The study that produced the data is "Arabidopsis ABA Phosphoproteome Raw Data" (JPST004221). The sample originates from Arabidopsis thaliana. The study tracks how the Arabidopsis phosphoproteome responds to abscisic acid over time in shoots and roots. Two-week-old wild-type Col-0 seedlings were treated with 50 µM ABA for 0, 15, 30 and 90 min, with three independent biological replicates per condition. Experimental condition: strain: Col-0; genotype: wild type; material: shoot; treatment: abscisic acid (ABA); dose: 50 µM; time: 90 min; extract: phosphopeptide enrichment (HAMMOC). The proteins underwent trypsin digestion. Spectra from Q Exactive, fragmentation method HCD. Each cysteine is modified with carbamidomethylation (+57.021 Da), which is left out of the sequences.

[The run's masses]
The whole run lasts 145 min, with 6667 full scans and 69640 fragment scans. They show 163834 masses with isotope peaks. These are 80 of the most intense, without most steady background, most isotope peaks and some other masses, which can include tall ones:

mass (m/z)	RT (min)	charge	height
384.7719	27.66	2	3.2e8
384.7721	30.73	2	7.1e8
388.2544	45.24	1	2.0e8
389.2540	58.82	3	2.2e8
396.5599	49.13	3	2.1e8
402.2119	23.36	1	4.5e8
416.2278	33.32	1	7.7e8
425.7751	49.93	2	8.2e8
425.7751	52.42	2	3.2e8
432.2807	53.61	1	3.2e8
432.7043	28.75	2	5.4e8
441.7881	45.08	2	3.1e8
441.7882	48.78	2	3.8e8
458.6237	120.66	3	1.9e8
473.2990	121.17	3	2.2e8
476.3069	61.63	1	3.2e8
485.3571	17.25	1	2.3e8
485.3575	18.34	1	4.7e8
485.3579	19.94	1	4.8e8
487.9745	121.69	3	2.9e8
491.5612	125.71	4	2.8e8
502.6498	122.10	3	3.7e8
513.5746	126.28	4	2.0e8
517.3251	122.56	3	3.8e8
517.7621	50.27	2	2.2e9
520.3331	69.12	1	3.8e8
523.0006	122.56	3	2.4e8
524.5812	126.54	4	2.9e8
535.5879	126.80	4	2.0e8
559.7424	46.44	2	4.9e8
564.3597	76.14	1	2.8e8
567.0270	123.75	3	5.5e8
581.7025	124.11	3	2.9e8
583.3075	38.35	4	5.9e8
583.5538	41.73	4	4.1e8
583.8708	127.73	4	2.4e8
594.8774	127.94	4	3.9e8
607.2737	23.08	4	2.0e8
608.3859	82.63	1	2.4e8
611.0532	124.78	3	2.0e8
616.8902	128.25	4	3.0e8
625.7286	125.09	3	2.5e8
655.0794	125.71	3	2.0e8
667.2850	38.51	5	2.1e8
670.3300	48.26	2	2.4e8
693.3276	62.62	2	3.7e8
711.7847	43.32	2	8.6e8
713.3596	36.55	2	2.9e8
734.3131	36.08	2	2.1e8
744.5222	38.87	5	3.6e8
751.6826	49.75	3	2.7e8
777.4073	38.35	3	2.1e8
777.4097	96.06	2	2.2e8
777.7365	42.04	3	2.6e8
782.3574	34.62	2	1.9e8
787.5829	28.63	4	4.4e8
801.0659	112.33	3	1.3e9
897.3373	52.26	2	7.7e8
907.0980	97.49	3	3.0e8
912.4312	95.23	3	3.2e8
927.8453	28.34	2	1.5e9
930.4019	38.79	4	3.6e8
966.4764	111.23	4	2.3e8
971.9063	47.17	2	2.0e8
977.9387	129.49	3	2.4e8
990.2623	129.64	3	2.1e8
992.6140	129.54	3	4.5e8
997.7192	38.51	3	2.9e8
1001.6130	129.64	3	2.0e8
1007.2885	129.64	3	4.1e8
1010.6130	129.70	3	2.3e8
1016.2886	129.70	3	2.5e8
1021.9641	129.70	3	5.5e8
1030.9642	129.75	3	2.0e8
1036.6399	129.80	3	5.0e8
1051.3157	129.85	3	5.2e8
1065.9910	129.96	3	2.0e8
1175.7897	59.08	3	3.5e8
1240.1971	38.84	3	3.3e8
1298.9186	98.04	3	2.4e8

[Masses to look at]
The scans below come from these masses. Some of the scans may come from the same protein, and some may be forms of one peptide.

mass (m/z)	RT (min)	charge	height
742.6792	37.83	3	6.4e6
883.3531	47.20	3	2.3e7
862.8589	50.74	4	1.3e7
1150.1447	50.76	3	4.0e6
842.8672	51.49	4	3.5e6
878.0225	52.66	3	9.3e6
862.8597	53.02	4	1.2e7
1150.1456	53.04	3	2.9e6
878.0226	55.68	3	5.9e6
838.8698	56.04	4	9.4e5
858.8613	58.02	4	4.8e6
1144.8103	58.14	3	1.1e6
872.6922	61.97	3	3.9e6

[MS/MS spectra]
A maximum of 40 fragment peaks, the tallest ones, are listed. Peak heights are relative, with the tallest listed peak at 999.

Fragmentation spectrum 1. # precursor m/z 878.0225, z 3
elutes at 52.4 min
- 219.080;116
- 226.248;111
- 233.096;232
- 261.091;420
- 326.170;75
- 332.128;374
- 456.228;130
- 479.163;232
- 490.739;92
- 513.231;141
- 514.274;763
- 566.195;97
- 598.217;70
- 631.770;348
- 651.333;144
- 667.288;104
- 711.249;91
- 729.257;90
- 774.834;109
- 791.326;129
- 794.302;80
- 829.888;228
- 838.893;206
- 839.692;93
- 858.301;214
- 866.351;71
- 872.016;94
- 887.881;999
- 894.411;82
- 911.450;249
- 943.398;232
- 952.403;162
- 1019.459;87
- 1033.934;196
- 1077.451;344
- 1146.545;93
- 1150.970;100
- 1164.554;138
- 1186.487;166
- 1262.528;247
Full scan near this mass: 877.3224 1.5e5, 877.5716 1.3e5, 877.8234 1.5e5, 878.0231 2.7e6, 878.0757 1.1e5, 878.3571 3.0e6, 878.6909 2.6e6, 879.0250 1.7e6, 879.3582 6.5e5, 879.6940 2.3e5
Explained peaks: 514.274 y(5); 651.333 y(6) +H; 326.170 y(6)^2; 911.450 y(8) +PY; 456.228 y(8)^2; 1262.528 y(11) +PSS(ph); 631.770 y(11)^2; 667.288 y(12)^2 +A; 774.834 y(14)^2 +TN; 887.881 y(16)^2 +PE; 952.403 y(17)^2 +E; 1033.934 y(18)^2 +Y; 1077.451 y(19)^2 +S; 1150.970 y(20)^2 +M(ox); 1186.487 y(21)^2 +A; 791.326 y(21)^3; 261.091 b(2) +ME; 332.128 b(3) +A; 479.163 b(4) +M(ox); 566.195 b(5) +S; 729.257 b(6) +Y; 858.301 b(7) +E; 490.739 y(9)-H3PO4^2; 1164.554 y(11)-H3PO4; 838.893 y(16)-H3PO4^2; 943.398 y(17)-H2O^2; 711.249 b(6)-H2O; 794.302 b(7)-CH4SO; 233.096 a(2); 872.016 prec-H2O^3; 219.080 int(AM(ox)); 513.231 int(PETNA)
Leading candidate: MEAM(ox)SYEPETNAPSS(ph)PYHPAGNR, fairly confident, 95%
From: Phospholipase-like protein (PEARLI 4) family protein (At4g38550, A0A1P8B5D8)

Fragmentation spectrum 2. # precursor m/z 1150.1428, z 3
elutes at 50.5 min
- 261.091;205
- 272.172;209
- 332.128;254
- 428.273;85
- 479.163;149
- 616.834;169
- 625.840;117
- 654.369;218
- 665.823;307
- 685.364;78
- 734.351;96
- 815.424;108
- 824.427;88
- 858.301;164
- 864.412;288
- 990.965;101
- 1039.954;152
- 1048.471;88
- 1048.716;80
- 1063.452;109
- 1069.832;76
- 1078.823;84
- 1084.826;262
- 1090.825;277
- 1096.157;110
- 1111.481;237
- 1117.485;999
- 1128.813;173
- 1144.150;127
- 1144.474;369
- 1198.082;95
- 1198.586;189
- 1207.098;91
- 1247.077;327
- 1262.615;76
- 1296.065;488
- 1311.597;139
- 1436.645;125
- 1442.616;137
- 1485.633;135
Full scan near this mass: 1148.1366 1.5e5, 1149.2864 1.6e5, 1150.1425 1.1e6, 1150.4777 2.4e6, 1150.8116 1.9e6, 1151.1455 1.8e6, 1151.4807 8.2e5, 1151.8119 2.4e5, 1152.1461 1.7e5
Relative to scan 1, the neutral mass is about 816.36 Da heavier. The peaks in common include scan 1's b(2), b(3), b(4) and b(7). Moved by the same mass, divided by the ion's charge: scan 1's y(6)^2 to 734.351 (y(12)^2 here), y(8)^2 to 864.412 (y(14)^2 here), y(11)^2 to 1039.954 (y(17)^2 here), y(16)^2 to 1296.065 (y(22)^2 here), y(19)^2 to 1485.633 (y(25)^2 here).
Explained peaks: 272.172 y(2) +PR; 428.273 y(3) +R; 654.369 y(5) +PE; 665.823 y(11)^2; 734.351 y(12)^2 +H; 864.412 y(14)^2 +PY; 1039.954 y(17)^2 +PSS(ph); 1296.065 y(22)^2; 1485.633 y(25)^2 +SYE; 1063.452 y(27)^3 +AM(ox); 261.091 b(2) +ME; 332.128 b(3) +A; 479.163 b(4) +M(ox); 858.301 b(7) +SYE; 616.834 y(11)-H3PO4^2; 685.364 y(12)-H3PO4^2; 815.424 y(14)-H3PO4^2; 990.965 y(17)-H3PO4^2; 1247.077 y(22)-H3PO4^2; 1311.597 y(23)-H3PO4^2; 1436.645 y(25)-H3PO4^2; 1117.485 prec-H3PO4^3; 1128.813 prec-CH4SO^3; 1144.150 prec-H2O^3; 1144.474 prec-NH3^3
Leading candidate: MEAM(ox)SYEPETNAPSS(ph)PYHPAGNRT(ph)PERPR, leaning, 80%; MEAM(ox)SYEPETNAPS(ph)SPYHPAGNRT(ph)PERPR, doubtful, 5%
From: Phospholipase-like protein (PEARLI 4) family protein (At4g38550, A0A1P8B5D8)

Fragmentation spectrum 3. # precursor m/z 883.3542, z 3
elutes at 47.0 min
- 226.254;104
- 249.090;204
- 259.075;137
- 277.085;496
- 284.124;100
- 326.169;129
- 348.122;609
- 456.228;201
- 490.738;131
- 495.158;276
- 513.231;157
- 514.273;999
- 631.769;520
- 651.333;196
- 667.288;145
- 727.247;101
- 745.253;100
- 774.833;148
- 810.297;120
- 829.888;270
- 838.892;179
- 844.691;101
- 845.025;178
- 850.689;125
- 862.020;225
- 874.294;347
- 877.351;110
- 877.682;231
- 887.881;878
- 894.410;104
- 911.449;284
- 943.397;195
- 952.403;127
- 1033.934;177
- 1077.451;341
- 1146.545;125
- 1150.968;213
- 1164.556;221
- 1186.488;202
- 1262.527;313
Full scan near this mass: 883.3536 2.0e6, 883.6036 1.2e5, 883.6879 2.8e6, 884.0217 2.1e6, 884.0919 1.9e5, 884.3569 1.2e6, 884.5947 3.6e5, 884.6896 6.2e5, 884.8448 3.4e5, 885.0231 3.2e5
Relative to scan 1, the neutral mass is about 16.00 Da heavier. Shared peaks include that scan's y(12)^2, y(14)^2, y(16)^2, y(17)^2, y(18)^2, y(19)^2, y(20)^2 and y(21)^2. Moved by the same mass: scan 1's b(2) to 277.085, b(3) to 348.122, b(4) to 495.158, b(6) to 745.253, b(7) to 874.294.
Explained peaks: 514.273 y(5); 651.333 y(6) +H; 326.169 y(6)^2; 911.449 y(8) +PY; 456.228 y(8)^2; 1262.527 y(11) +PSS(ph); 631.769 y(11)^2; 667.288 y(12)^2 +A; 774.833 y(14)^2 +TN; 887.881 y(16)^2 +PE; 952.403 y(17)^2 +E; 1033.934 y(18)^2 +Y; 1077.451 y(19)^2 +S; 1150.968 y(20)^2 +M(ox); 1186.488 y(21)^2 +A; 277.085 b(2) +M(ox)E; 348.122 b(3) +A; 495.158 b(4) +M(ox); 745.253 b(6) +SY; 874.294 b(7) +E; 490.738 y(9)-H3PO4^2; 1164.556 y(11)-H3PO4; 838.892 y(16)-H3PO4^2; 943.397 y(17)-H2O^2; 259.075 b(2)-H2O; 284.124 b(3)-CH4SO; 727.247 b(6)-H2O; 810.297 b(7)-CH4SO; 249.090 a(2); 850.689 prec-H3PO4^3; 862.020 prec-CH4SO^3; 877.351 prec-H2O^3; 877.682 prec-NH3^3; 513.231 int(PETNA)
Leading candidate: M(ox)EAM(ox)SYEPETNAPSS(ph)PYHPAGNR, fairly confident, 95%
From: Phospholipase-like protein (PEARLI 4) family protein (At4g38550, A0A1P8B5D8)

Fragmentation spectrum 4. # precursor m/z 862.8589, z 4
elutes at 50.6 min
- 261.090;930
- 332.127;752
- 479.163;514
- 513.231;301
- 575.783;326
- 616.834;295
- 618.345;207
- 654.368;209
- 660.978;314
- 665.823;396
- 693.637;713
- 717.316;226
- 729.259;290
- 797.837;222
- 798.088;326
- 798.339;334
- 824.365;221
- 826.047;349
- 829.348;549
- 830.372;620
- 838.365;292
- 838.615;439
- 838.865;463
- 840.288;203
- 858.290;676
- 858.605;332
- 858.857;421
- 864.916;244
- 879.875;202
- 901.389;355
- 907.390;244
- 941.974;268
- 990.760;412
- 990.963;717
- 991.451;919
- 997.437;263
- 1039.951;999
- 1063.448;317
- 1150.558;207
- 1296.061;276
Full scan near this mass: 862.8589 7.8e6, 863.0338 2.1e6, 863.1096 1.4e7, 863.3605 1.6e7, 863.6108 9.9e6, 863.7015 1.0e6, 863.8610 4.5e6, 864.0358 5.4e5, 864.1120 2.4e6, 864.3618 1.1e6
Against scan 1, the neutral mass is about 816.36 Da heavier. Shared peaks include that scan's b(2), b(3), b(4) and b(6). Moved by the same mass, divided by the ion's charge: that scan's y(11)^2 to 1039.951 (y(17)^2 here), y(16)^2 to 1296.061 (y(22)^2 here), y(21)^3 to 1063.448 (y(27)^3 here).
Explained peaks: 654.368 y(5); 665.823 y(11)^2; 1039.951 y(17)^2; 693.637 y(17)^3; 717.316 y(18)^3 +A; 1296.061 y(22)^2; 907.390 y(23)^3 +E; 990.760 y(25)^3 +SY; 1063.448 y(27)^3 +AM(ox); 797.837 y(27)^4; 261.090 b(2) +ME; 332.127 b(3) +A; 479.163 b(4) +M(ox); 729.259 b(6) +SY; 616.834 y(11)-H3PO4^2; 990.963 y(17)-H3PO4^2; 840.288 b(7)-H2O; 838.365 prec-H3PO4^4; 858.605 prec-NH3^4; 513.231 int(PETNA); 798.088 y(27)^4 iso1; 798.339 y(27)^4 iso2; 838.615 prec-H3PO4^4 iso1; 838.865 prec-H3PO4^4 iso2; 858.857 prec-NH3^4 iso1
Leading candidate: MEAM(ox)SYEPETNAPSS(ph)PYHPAGNRT(ph)PERPR, leaning, 75%; MEAM(ox)SYEPETNAPS(ph)SPYHPAGNRT(ph)PERPR, doubtful, 15%
From: Phospholipase-like protein (PEARLI 4) family protein (At4g38550, A0A1P8B5D8)

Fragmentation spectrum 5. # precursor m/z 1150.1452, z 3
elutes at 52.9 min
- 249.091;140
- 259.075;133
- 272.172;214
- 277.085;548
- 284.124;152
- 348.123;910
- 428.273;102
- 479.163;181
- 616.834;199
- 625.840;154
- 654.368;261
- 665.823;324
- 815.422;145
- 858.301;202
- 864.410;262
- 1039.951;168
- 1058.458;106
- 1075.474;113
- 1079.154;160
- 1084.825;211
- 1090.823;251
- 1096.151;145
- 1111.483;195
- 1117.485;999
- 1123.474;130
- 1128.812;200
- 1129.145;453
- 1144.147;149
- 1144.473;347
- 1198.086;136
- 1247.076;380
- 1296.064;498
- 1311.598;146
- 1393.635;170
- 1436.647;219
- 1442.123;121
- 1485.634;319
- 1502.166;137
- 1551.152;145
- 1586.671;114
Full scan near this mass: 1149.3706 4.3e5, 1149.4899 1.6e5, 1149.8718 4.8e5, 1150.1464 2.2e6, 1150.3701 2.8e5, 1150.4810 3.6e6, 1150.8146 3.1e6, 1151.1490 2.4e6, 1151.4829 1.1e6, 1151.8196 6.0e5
Relative to scan 3, this peptide measures about 800.37 Da heavier. Shared peaks include scan 3's b(2) and b(3). Moved by the same mass, divided by the ion's charge: scan 3's y(20)^2 to 1551.152 (y(26)^2 here), y(21)^2 to 1586.671 (y(27)^2 here).
Explained peaks: 272.172 y(2) +PR; 428.273 y(3) +R; 654.368 y(5) +PE; 665.823 y(11)^2; 864.410 y(14)^2 +PYH; 1039.951 y(17)^2 +PSS(ph); 1075.474 y(18)^2 +A; 1296.064 y(22)^2; 1442.123 y(24)^2 +YE; 1485.634 y(25)^2 +S; 1551.152 y(26)^2 +M; 1586.671 y(27)^2 +A; 277.085 b(2) +M(ox)E; 348.123 b(3) +A; 479.163 b(4) +M; 858.301 b(7) +SYE; 616.834 y(11)-H3PO4^2; 815.422 y(14)-H3PO4^2; 1247.076 y(22)-H3PO4^2; 1311.598 y(23)-H3PO4^2; 1436.647 y(25)-H3PO4^2; 1502.166 y(26)-H3PO4^2; 259.075 b(2)-H2O; 284.124 b(3)-CH4SO; 249.091 a(2); 1117.485 prec-H3PO4^3; 1128.812 prec-CH4SO^3; 1144.147 prec-H2O^3; 1144.473 prec-NH3^3; 1129.145 prec-CH4SO^3 iso1
Leading candidate: M(ox)EAMSYEPETNAPSS(ph)PYHPAGNRT(ph)PERPR, fairly confident, 95%; M(ox)EAMSYEPETNAPS(ph)SPYHPAGNRT(ph)PERPR, doubtful, 5%
From: Phospholipase-like protein (PEARLI 4) family protein (At4g38550, A0A1P8B5D8)

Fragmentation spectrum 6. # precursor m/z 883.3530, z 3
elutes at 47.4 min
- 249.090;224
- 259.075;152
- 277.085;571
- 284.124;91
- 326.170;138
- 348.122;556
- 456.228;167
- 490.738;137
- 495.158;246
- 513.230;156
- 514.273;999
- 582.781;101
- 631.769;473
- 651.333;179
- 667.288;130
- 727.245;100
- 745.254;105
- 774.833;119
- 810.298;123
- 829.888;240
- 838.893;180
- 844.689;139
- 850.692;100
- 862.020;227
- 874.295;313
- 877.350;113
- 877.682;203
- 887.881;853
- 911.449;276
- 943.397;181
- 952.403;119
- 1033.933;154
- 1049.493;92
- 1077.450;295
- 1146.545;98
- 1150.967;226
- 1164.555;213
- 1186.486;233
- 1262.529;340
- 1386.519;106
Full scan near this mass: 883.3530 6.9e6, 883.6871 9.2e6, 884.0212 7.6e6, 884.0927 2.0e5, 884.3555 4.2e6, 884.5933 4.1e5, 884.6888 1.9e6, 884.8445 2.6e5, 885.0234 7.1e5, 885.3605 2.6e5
The same precursor as scan 3 and at about the same time. The peaks in common include that scan's y(12)^2, y(14)^2, y(16)^2, y(17)^2, y(18)^2, y(19)^2, y(20)^2 and y(21)^2.
Explained peaks: 514.273 y(5); 651.333 y(6) +H; 326.170 y(6)^2; 911.449 y(8) +PY; 456.228 y(8)^2; 1262.529 y(11) +PSS(ph); 631.769 y(11)^2; 667.288 y(12)^2 +A; 774.833 y(14)^2 +TN; 887.881 y(16)^2 +PE; 952.403 y(17)^2 +E; 1033.933 y(18)^2 +Y; 1077.450 y(19)^2 +S; 1150.967 y(20)^2 +M(ox); 1186.486 y(21)^2 +A; 277.085 b(2) +M(ox)E; 348.122 b(3) +A; 495.158 b(4) +M(ox); 745.254 b(6) +SY; 874.295 b(7) +E; 1386.519 b(12); 490.738 y(9)-H3PO4^2; 1164.555 y(11)-H3PO4; 582.781 y(11)-H3PO4^2; 838.893 y(16)-H3PO4^2; 943.397 y(17)-H2O^2; 259.075 b(2)-H2O; 284.124 b(3)-CH4SO; 727.245 b(6)-H2O; 810.298 b(7)-CH4SO; 249.090 a(2); 850.692 prec-H3PO4^3; 862.020 prec-CH4SO^3; 877.350 prec-H2O^3; 877.682 prec-NH3^3; 513.230 int(PETNA)
Leading candidate: M(ox)EAM(ox)SYEPETNAPSS(ph)PYHPAGNR, fairly confident, 95%
From: Phospholipase-like protein (PEARLI 4) family protein (At4g38550, A0A1P8B5D8)

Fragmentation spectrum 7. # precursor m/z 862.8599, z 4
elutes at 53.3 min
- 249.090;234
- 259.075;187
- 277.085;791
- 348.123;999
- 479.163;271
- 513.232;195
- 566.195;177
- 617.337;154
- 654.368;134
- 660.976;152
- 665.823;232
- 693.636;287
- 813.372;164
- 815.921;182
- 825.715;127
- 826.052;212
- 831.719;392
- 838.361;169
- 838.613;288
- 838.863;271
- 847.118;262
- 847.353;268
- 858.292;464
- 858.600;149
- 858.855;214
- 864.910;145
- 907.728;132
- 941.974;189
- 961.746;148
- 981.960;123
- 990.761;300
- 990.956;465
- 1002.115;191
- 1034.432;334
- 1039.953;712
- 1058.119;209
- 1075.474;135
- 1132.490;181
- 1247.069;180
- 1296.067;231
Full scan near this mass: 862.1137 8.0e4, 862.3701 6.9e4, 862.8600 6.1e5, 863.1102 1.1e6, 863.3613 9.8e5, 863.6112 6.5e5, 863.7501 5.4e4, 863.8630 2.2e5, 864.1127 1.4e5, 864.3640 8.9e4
Same neutral mass as scan 5, in a different charge state and at about the same time. Recurring here: scan 5's b(2), b(3), b(4), y(5), y(11)^2, y(17)^2, y(18)^2 and y(22)^2.
Explained peaks: 654.368 y(5); 665.823 y(11)^2; 1039.953 y(17)^2; 693.636 y(17)^3; 1075.474 y(18)^2 +A; 1132.490 y(19)^2 +N; 1296.067 y(22)^2 +PET; 961.746 y(24)^3 +YE; 990.761 y(25)^3 +S; 1034.432 y(26)^3 +M; 1058.119 y(27)^3 +A; 277.085 b(2) +M(ox)E; 348.123 b(3) +A; 479.163 b(4) +M; 566.195 b(5) +S; 990.956 y(17)-H3PO4^2; 1247.069 y(22)-H3PO4^2; 259.075 b(2)-H2O; 249.090 a(2); 838.361 prec-H3PO4^4; 858.600 prec-NH3^4; 513.232 int(PETNA); 838.613 prec-H3PO4^4 iso1; 838.863 prec-H3PO4^4 iso2; 858.855 prec-NH3^4 iso1
Leading candidate: M(ox)EAMSYEPETNAPSS(ph)PYHPAGNRT(ph)PERPR, leaning, 70%; M(ox)EAMSYEPETNAPS(ph)SPYHPAGNRT(ph)PERPR, doubtful, 10%; another sequence or form, doubtful, 20%
From: Phospholipase-like protein (PEARLI 4) family protein (At4g38550, A0A1P8B5D8)

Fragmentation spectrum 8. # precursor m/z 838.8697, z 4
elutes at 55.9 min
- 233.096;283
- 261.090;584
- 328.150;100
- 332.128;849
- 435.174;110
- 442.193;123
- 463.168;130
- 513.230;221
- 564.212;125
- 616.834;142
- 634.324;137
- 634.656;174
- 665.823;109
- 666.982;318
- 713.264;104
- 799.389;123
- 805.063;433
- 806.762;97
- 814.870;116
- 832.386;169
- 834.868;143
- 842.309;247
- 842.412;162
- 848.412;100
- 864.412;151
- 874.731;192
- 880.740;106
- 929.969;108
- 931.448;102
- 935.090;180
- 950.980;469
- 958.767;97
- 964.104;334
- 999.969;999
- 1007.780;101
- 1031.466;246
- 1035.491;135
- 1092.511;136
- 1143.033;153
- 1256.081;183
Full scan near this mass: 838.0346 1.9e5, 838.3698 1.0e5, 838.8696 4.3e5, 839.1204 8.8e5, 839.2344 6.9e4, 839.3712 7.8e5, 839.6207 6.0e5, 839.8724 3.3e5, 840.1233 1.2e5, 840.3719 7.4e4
Relative to scan 1, this peptide measures about 720.40 Da heavier. Recurring here: that scan's b(2) and b(3). Moved by the same mass, divided by the ion's charge: that scan's y(21)^3 to 1031.466 (y(27)^3 here).
Explained peaks: 665.823 y(11)^2; 864.412 y(14)^2 +PYH; 999.969 y(17)^2 +PSS; 666.982 y(17)^3; 1035.491 y(18)^2 +A; 1092.511 y(19)^2 +N; 1143.033 y(20)^2 +T; 1256.081 y(22)^2 +PE; 880.740 y(23)^3 +E; 935.090 y(24)^3 +Y; 964.104 y(25)^3 +S; 1007.780 y(26)^3 +M; 1031.466 y(27)^3 +A; 261.090 b(2) +ME; 332.128 b(3) +A; 463.168 b(4) +M; 713.264 b(6) +SY; 842.309 b(7) +E; 616.834 y(11)-H3PO4^2; 950.980 y(17)-H3PO4^2; 233.096 a(2); 435.174 a(4); 328.150 int(PET); 442.193 int(PETN); 513.230 int(PETNA)
Leading candidate: MEAMSYEPETNAPSSPYHPAGNRT(ph)PERPR, fairly confident, 90%
From: Phospholipase-like protein (PEARLI 4) family protein (At4g38550, A0A1P8B5D8)

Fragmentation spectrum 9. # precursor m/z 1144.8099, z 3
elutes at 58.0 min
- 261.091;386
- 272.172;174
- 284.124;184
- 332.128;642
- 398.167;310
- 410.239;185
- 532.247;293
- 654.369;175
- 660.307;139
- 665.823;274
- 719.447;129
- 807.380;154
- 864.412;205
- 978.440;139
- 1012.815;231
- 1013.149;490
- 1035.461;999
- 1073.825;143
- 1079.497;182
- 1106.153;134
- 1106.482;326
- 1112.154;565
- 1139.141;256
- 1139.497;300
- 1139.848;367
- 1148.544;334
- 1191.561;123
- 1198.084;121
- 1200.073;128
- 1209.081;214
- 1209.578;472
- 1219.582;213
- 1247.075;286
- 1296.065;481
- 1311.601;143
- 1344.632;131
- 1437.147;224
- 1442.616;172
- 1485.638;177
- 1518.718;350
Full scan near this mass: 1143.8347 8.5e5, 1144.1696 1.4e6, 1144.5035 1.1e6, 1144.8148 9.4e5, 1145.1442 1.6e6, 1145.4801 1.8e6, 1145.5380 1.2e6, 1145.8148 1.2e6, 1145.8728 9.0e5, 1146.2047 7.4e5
Relative to scan 8, the neutral mass is about 79.96 Da heavier. Recurring here: scan 8's b(2), b(3), y(11)^2 and y(14)^2. Shifted by that mass, divided by the ion's charge: scan 8's y(22)^2 to 1296.065.
Explained peaks: 272.172 y(2) +PR; 654.369 y(5) +PER; 665.823 y(11)^2; 864.412 y(14)^2 +PYH; 1296.065 y(22)^2; 1485.638 y(25)^2 +SYE; 261.091 b(2) +ME; 332.128 b(3) +A; 1247.075 y(22)-H3PO4^2; 1311.601 y(23)-H3PO4^2; 1112.154 prec-H3PO4^3; 1139.141 prec-NH3^3
Leading candidate: MEAMSYEPETNAPSS(ph)PYHPAGNRT(ph)PERPR, leaning, 65%; MEAMSYEPETNAPS(ph)SPYHPAGNRT(ph)PERPR, doubtful, 15%; MEAMSYEPET(ph)NAPSSPYHPAGNRT(ph)PERPR, doubtful, 5%
From: Phospholipase-like protein (PEARLI 4) family protein (At4g38550, A0A1P8B5D8)

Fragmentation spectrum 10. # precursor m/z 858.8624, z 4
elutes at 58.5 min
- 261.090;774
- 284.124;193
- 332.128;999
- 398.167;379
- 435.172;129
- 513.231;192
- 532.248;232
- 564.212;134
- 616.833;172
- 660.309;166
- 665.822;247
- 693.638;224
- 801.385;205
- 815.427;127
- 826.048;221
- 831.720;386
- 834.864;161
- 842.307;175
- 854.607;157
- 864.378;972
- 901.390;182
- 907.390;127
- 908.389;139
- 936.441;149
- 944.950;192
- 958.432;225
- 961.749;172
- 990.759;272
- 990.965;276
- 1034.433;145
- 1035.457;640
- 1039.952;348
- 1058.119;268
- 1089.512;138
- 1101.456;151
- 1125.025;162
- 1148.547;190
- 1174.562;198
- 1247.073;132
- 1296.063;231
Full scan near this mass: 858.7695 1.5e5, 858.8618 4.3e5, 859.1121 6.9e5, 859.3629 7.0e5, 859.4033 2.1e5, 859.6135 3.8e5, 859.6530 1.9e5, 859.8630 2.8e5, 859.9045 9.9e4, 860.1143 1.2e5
Against scan 8, this peptide measures about 79.97 Da heavier. Recurring here: that scan's b(2), b(3), b(7) and y(11)^2. Shifted by that mass, divided by the ion's charge: that scan's y(17)^2 to 1039.952, y(17)^3 to 693.638, y(22)^2 to 1296.063, y(23)^3 to 907.390, y(24)^3 to 961.749.
Explained peaks: 665.822 y(11)^2; 1039.952 y(17)^2; 693.638 y(17)^3; 1296.063 y(22)^2; 864.378 y(22)^3; 907.390 y(23)^3 +E; 961.749 y(24)^3 +Y; 990.759 y(25)^3 +S; 1034.433 y(26)^3 +M; 1058.119 y(27)^3 +A; 261.090 b(2) +ME; 332.128 b(3) +A; 842.307 b(7); 616.833 y(11)-H3PO4^2; 815.427 y(14)-H3PO4^2; 990.965 y(17)-H3PO4^2; 1247.073 y(22)-H3PO4^2; 854.607 prec-NH3^4; 435.172 int(RT(ph)P); 513.231 int(PETNA)
Leading candidate: MEAMSYEPETNAPSS(ph)PYHPAGNRT(ph)PERPR, leaning, 75%; MEAMSYEPETNAPS(ph)SPYHPAGNRT(ph)PERPR, doubtful, 15%
From: Phospholipase-like protein (PEARLI 4) family protein (At4g38550, A0A1P8B5D8)

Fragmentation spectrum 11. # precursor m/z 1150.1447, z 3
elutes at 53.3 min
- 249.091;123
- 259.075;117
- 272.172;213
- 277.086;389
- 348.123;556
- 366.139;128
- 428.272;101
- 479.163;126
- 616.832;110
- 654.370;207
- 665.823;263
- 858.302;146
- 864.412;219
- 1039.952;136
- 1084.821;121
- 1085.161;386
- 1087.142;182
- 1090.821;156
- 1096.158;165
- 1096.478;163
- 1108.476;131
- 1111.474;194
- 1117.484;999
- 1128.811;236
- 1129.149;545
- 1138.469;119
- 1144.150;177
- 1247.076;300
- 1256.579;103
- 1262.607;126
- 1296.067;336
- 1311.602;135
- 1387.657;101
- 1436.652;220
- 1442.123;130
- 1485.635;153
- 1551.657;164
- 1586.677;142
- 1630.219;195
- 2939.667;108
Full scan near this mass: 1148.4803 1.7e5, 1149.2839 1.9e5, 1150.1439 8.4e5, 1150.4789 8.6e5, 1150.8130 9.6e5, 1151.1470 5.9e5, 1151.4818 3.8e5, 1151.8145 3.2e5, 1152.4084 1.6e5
Same precursor as scan 5 and at about the same time. Shared peaks include scan 5's y(5), y(11)^2, y(14)^2, y(17)^2, y(22)^2, y(24)^2, y(25)^2 and y(27)^2.
Explained peaks: 272.172 y(2) +PR; 428.272 y(3) +R; 654.370 y(5) +PE; 665.823 y(11)^2; 864.412 y(14)^2 +PYH; 1039.952 y(17)^2 +PSS(ph); 1296.067 y(22)^2; 1442.123 y(24)^2 +YE; 1485.635 y(25)^2 +S; 1586.677 y(27)^2 +AM; 277.086 b(2) +M(ox)E; 348.123 b(3) +A; 479.163 b(4) +M; 858.302 b(7) +SYE; 616.832 y(11)-H3PO4^2; 1247.076 y(22)-H3PO4^2; 1311.602 y(23)-H3PO4^2; 1436.652 y(25)-H3PO4^2; 259.075 b(2)-H2O; 249.091 a(2); 1117.484 prec-H3PO4^3; 1128.811 prec-CH4SO^3; 1144.150 prec-H2O^3; 1129.149 prec-CH4SO^3 iso1
Leading candidate: M(ox)EAMSYEPETNAPSS(ph)PYHPAGNRT(ph)PERPR, leaning, 80%; M(ox)EAMSYEPETNAPS(ph)SPYHPAGNRT(ph)PERPR, doubtful, 10%
From: Phospholipase-like protein (PEARLI 4) family protein (At4g38550, A0A1P8B5D8)

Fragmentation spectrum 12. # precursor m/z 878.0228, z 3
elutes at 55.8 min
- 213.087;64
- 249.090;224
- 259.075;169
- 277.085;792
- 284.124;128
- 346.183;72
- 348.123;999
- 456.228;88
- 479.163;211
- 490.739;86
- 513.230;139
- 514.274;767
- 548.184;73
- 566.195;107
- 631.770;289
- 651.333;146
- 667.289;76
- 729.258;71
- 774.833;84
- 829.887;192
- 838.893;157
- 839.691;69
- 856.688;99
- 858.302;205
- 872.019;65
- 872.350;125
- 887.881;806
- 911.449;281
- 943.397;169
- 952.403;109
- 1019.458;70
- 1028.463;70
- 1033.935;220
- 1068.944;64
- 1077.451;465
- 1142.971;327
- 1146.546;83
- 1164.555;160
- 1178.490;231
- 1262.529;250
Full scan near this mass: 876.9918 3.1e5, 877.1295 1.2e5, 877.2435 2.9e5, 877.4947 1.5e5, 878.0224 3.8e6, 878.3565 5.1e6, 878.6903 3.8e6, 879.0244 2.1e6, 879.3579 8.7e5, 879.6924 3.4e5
Same precursor as scan 1, but 3 min later. A modification may sit on another residue here, which would move the fragments between the two sites. Recurring here: scan 1's y(11), y(11)^2, y(12)^2, y(14)^2, y(16)^2, y(17)^2, y(18)^2 and y(19)^2.
Explained peaks: 346.183 y(3) +GNR; 514.274 y(5) +PA; 651.333 y(6) +H; 911.449 y(8) +PY; 456.228 y(8)^2; 1262.529 y(11) +PSS(ph); 631.770 y(11)^2; 667.289 y(12)^2 +A; 774.833 y(14)^2 +TN; 887.881 y(16)^2 +PE; 952.403 y(17)^2 +E; 1033.935 y(18)^2 +Y; 1077.451 y(19)^2 +S; 1142.971 y(20)^2 +M; 1178.490 y(21)^2 +A; 277.085 b(2) +M(ox)E; 348.123 b(3) +A; 479.163 b(4) +M; 566.195 b(5) +S; 729.258 b(6) +Y; 858.302 b(7) +E; 490.739 y(9)-H3PO4^2; 1164.555 y(11)-H3PO4; 838.893 y(16)-H3PO4^2; 943.397 y(17)-H2O^2; 1028.463 y(19)-H3PO4^2; 1068.944 y(19)-NH3^2; 213.087 b(2)-CH4SO; 259.075 b(2)-H2O; 284.124 b(3)-CH4SO; 548.184 b(5)-H2O; 249.090 a(2); 856.688 prec-CH4SO^3; 872.019 prec-H2O^3; 872.350 prec-NH3^3; 513.230 int(PETNA)
Leading candidate: M(ox)EAMSYEPETNAPSS(ph)PYHPAGNR, fairly confident, 95%
From: Phospholipase-like protein (PEARLI 4) family protein (At4g38550, A0A1P8B5D8)

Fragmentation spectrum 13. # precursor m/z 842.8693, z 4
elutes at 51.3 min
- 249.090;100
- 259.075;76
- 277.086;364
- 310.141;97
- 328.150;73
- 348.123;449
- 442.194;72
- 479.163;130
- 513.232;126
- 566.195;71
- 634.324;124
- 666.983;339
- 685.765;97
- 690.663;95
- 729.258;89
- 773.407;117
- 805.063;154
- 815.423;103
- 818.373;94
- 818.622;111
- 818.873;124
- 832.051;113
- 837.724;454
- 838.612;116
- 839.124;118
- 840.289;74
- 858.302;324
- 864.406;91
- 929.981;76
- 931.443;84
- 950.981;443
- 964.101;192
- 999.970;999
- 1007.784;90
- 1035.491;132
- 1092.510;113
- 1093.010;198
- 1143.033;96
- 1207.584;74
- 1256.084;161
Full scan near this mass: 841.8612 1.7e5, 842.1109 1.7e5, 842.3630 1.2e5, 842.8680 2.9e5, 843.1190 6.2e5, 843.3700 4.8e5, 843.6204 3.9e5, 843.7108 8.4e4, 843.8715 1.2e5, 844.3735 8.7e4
Compared with scan 5, this peptide measures about 79.97 Da lighter. The peaks in common include scan 5's b(2), b(3), b(4), b(7) and y(14)^2. Moved by the same mass, divided by the ion's charge: scan 5's y(17)^2 to 999.970, y(18)^2 to 1035.491, y(22)^2 to 1256.084.
Explained peaks: 864.406 y(14)^2; 999.970 y(17)^2 +PSS; 666.983 y(17)^3; 1035.491 y(18)^2 +A; 690.663 y(18)^3; 1092.510 y(19)^2 +N; 1143.033 y(20)^2 +T; 1256.084 y(22)^2 +PE; 837.724 y(22)^3; 964.101 y(25)^3 +SYE; 1007.784 y(26)^3 +M; 277.086 b(2) +M(ox)E; 348.123 b(3) +A; 479.163 b(4) +M; 566.195 b(5) +S; 729.258 b(6) +Y; 858.302 b(7) +E; 815.423 y(14)-H3PO4^2; 950.981 y(17)-H3PO4^2; 259.075 b(2)-H2O; 840.289 b(7)-H2O; 249.090 a(2); 818.373 prec-H3PO4^4; 838.612 prec-NH3^4; 310.141 int(PET-H2O); 328.150 int(PET); 442.194 int(PETN); 513.232 int(PETNA); 818.622 prec-H3PO4^4 iso1; 818.873 prec-H3PO4^4 iso2; 1093.010 y(19)^2 iso1
Leading candidate: M(ox)EAMSYEPETNAPSSPYHPAGNRT(ph)PERPR, leaning, 80%; M(ox)EAMSYEPETNAPSS(ph)PYHPAGNRTPERPR, doubtful, 10%
From: Phospholipase-like protein (PEARLI 4) family protein (At4g38550, A0A1P8B5D8)

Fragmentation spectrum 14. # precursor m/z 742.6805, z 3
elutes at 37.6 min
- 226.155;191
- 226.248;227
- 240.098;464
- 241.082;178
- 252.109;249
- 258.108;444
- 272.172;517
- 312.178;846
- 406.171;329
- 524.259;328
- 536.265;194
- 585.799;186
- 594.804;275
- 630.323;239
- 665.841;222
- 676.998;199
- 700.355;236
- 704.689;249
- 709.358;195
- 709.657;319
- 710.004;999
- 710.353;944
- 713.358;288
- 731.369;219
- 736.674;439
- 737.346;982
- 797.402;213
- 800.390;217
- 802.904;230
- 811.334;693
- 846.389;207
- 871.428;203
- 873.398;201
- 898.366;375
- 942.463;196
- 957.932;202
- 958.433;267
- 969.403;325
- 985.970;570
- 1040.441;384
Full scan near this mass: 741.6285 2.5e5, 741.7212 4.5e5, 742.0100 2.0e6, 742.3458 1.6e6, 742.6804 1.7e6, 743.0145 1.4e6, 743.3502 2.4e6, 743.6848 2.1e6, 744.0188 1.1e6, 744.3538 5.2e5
Explained peaks: 312.178 y(2) +HR; 524.259 y(4) +PD; 846.389 y(14)^2; 958.433 y(16)^2 +SH; 709.657 y(18)^3 +PN; 957.932 b(17)^2; 797.402 y(14)-H3PO4^2; 802.904 b(15)-H3PO4^2; 736.674 prec-H2O^3
Leading candidate: VPNSHPRPPVYGYGT(ph)PDHR, tentative, 55%; another sequence or form, tentative, 45%
From: Phospholipase-like protein (PEARLI 4) family protein (At4g38550, A0A1P8B5D8), if the peptide is right

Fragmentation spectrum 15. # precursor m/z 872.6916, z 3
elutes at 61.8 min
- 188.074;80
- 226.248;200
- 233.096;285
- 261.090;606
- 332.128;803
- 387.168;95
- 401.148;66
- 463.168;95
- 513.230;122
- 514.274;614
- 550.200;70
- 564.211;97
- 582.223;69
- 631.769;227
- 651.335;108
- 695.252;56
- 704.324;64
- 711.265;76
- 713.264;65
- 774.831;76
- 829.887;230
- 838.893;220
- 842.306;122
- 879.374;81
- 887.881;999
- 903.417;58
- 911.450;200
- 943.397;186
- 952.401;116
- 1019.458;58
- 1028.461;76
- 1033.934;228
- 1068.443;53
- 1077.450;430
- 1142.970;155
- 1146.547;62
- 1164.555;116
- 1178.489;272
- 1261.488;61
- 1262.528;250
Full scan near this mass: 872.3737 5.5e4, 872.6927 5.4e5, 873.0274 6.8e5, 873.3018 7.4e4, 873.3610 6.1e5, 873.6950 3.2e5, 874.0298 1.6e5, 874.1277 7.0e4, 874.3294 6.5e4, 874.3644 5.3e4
Against scan 1, this peptide measures about 15.99 Da lighter. Shared peaks include scan 1's y(8), y(11), y(11)^2, y(14)^2, y(16)^2, y(17)^2, y(18)^2 and y(19)^2. Moved by the same mass, divided by the ion's charge: scan 1's b(4) to 463.168, b(5) to 550.200, b(6) to 713.264, b(7) to 842.306, y(20)^2 to 1142.970.
Explained peaks: 514.274 y(5); 651.335 y(6) +H; 911.450 y(8) +PY; 1262.528 y(11) +PSS(ph); 631.769 y(11)^2; 774.831 y(14)^2 +TNA; 887.881 y(16)^2 +PE; 952.401 y(17)^2 +E; 1033.934 y(18)^2 +Y; 1077.450 y(19)^2 +S; 1142.970 y(20)^2 +M; 1178.489 y(21)^2 +A; 261.090 b(2) +ME; 332.128 b(3) +A; 463.168 b(4) +M; 550.200 b(5) +S; 713.264 b(6) +Y; 842.306 b(7) +E; 1164.555 y(11)-H3PO4; 838.893 y(16)-H3PO4^2; 879.374 y(16)-NH3^2; 903.417 y(17)-H3PO4^2; 943.397 y(17)-H2O^2; 1028.461 y(19)-H3PO4^2; 1068.443 y(19)-H2O^2; 695.252 b(6)-H2O; 233.096 a(2); 513.230 int(PETNA)
Leading candidate: MEAMSYEPETNAPSS(ph)PYHPAGNR, fairly confident, 85%; MEAMSYEPETNAPS(ph)SPYHPAGNR, doubtful, 15%
From: Phospholipase-like protein (PEARLI 4) family protein (At4g38550, A0A1P8B5D8)

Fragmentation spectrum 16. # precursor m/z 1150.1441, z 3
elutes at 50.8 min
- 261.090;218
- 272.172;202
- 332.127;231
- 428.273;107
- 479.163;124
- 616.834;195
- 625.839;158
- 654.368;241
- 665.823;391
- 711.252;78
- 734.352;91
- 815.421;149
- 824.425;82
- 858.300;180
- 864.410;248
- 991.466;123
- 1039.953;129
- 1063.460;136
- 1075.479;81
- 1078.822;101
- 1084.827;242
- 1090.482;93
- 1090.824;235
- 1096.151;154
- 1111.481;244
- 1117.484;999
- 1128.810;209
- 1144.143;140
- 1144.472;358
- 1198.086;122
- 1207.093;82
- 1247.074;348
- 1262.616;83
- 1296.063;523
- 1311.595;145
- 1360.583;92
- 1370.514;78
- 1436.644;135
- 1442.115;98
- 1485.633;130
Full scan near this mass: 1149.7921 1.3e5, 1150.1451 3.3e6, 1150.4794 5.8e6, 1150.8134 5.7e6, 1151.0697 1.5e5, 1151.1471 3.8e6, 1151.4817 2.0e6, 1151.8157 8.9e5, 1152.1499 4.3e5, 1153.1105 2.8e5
Same precursor as scan 5, but 2 min earlier. A modification may sit on another residue here, which would move the fragments between the two sites. Shared peaks include that scan's y(5), y(11)^2, y(14)^2, y(17)^2, y(18)^2, y(22)^2, y(24)^2 and y(25)^2.
Explained peaks: 272.172 y(2) +PR; 428.273 y(3) +R; 654.368 y(5) +PE; 665.823 y(11)^2; 734.352 y(12)^2 +H; 864.410 y(14)^2 +PY; 1039.953 y(17)^2 +PSS(ph); 1075.479 y(18)^2 +A; 1296.063 y(22)^2; 1360.583 y(23)^2 +E; 1442.115 y(24)^2 +Y; 1485.633 y(25)^2 +S; 261.090 b(2) +ME; 332.127 b(3) +A; 479.163 b(4) +M(ox); 858.300 b(7) +SYE; 1370.514 b(12); 616.834 y(11)-H3PO4^2; 815.421 y(14)-H3PO4^2; 1247.074 y(22)-H3PO4^2; 1311.595 y(23)-H3PO4^2; 1436.644 y(25)-H3PO4^2; 711.252 b(6)-H2O; 1117.484 prec-H3PO4^3; 1128.810 prec-CH4SO^3; 1144.143 prec-H2O^3; 1144.472 prec-NH3^3
Leading candidate: MEAM(ox)SYEPETNAPSS(ph)PYHPAGNRT(ph)PERPR, fairly confident, 90%; MEAM(ox)SYEPETNAPS(ph)SPYHPAGNRT(ph)PERPR, doubtful, 5%
From: Phospholipase-like protein (PEARLI 4) family protein (At4g38550, A0A1P8B5D8)

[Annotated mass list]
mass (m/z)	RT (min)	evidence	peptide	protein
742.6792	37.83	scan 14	VPNSHPRPPVYGYGT(ph)PDHR (uncertain)	Phospholipase-like protein (PEARLI 4) family protein (A0A1P8B5D8), if the peptide is right
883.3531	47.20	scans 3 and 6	M(ox)EAM(ox)SYEPETNAPSS(ph)PYHPAGNR	Phospholipase-like protein (PEARLI 4) family protein (A0A1P8B5D8)
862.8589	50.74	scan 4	MEAM(ox)SYEPETNAPSS(ph)PYHPAGNRT(ph)PERPR (site uncertain)	Phospholipase-like protein (PEARLI 4) family protein (A0A1P8B5D8)
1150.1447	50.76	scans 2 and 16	MEAM(ox)SYEPETNAPSS(ph)PYHPAGNRT(ph)PERPR (site uncertain)	Phospholipase-like protein (PEARLI 4) family protein (A0A1P8B5D8)
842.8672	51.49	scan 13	M(ox)EAMSYEPETNAPSSPYHPAGNRT(ph)PERPR (site uncertain)	Phospholipase-like protein (PEARLI 4) family protein (A0A1P8B5D8)
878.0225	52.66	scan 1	MEAM(ox)SYEPETNAPSS(ph)PYHPAGNR	Phospholipase-like protein (PEARLI 4) family protein (A0A1P8B5D8)
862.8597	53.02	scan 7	M(ox)EAMSYEPETNAPSS(ph)PYHPAGNRT(ph)PERPR (site uncertain)	Phospholipase-like protein (PEARLI 4) family protein (A0A1P8B5D8)
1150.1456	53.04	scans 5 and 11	M(ox)EAMSYEPETNAPSS(ph)PYHPAGNRT(ph)PERPR (site uncertain)	Phospholipase-like protein (PEARLI 4) family protein (A0A1P8B5D8)
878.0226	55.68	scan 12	M(ox)EAMSYEPETNAPSS(ph)PYHPAGNR	Phospholipase-like protein (PEARLI 4) family protein (A0A1P8B5D8)
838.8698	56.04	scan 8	MEAMSYEPETNAPSSPYHPAGNRT(ph)PERPR	Phospholipase-like protein (PEARLI 4) family protein (A0A1P8B5D8)
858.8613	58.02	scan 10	MEAMSYEPETNAPSS(ph)PYHPAGNRT(ph)PERPR (site uncertain)	Phospholipase-like protein (PEARLI 4) family protein (A0A1P8B5D8)
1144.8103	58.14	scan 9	MEAMSYEPETNAPSS(ph)PYHPAGNRT(ph)PERPR (site uncertain)	Phospholipase-like protein (PEARLI 4) family protein (A0A1P8B5D8)
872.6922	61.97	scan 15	MEAMSYEPETNAPSS(ph)PYHPAGNR (site uncertain)	Phospholipase-like protein (PEARLI 4) family protein (A0A1P8B5D8)

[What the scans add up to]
- Scans 1, 2, 3, 4, 5, 6, 7, 8, 9, 10, 11, 12, 13, 15 and 16: 2 peptides of Phospholipase-like protein (PEARLI 4) family protein (At4g38550, A0A1P8B5D8). These scans cover residues 102-130 of its 649 residues. Scan 14 may belong here too.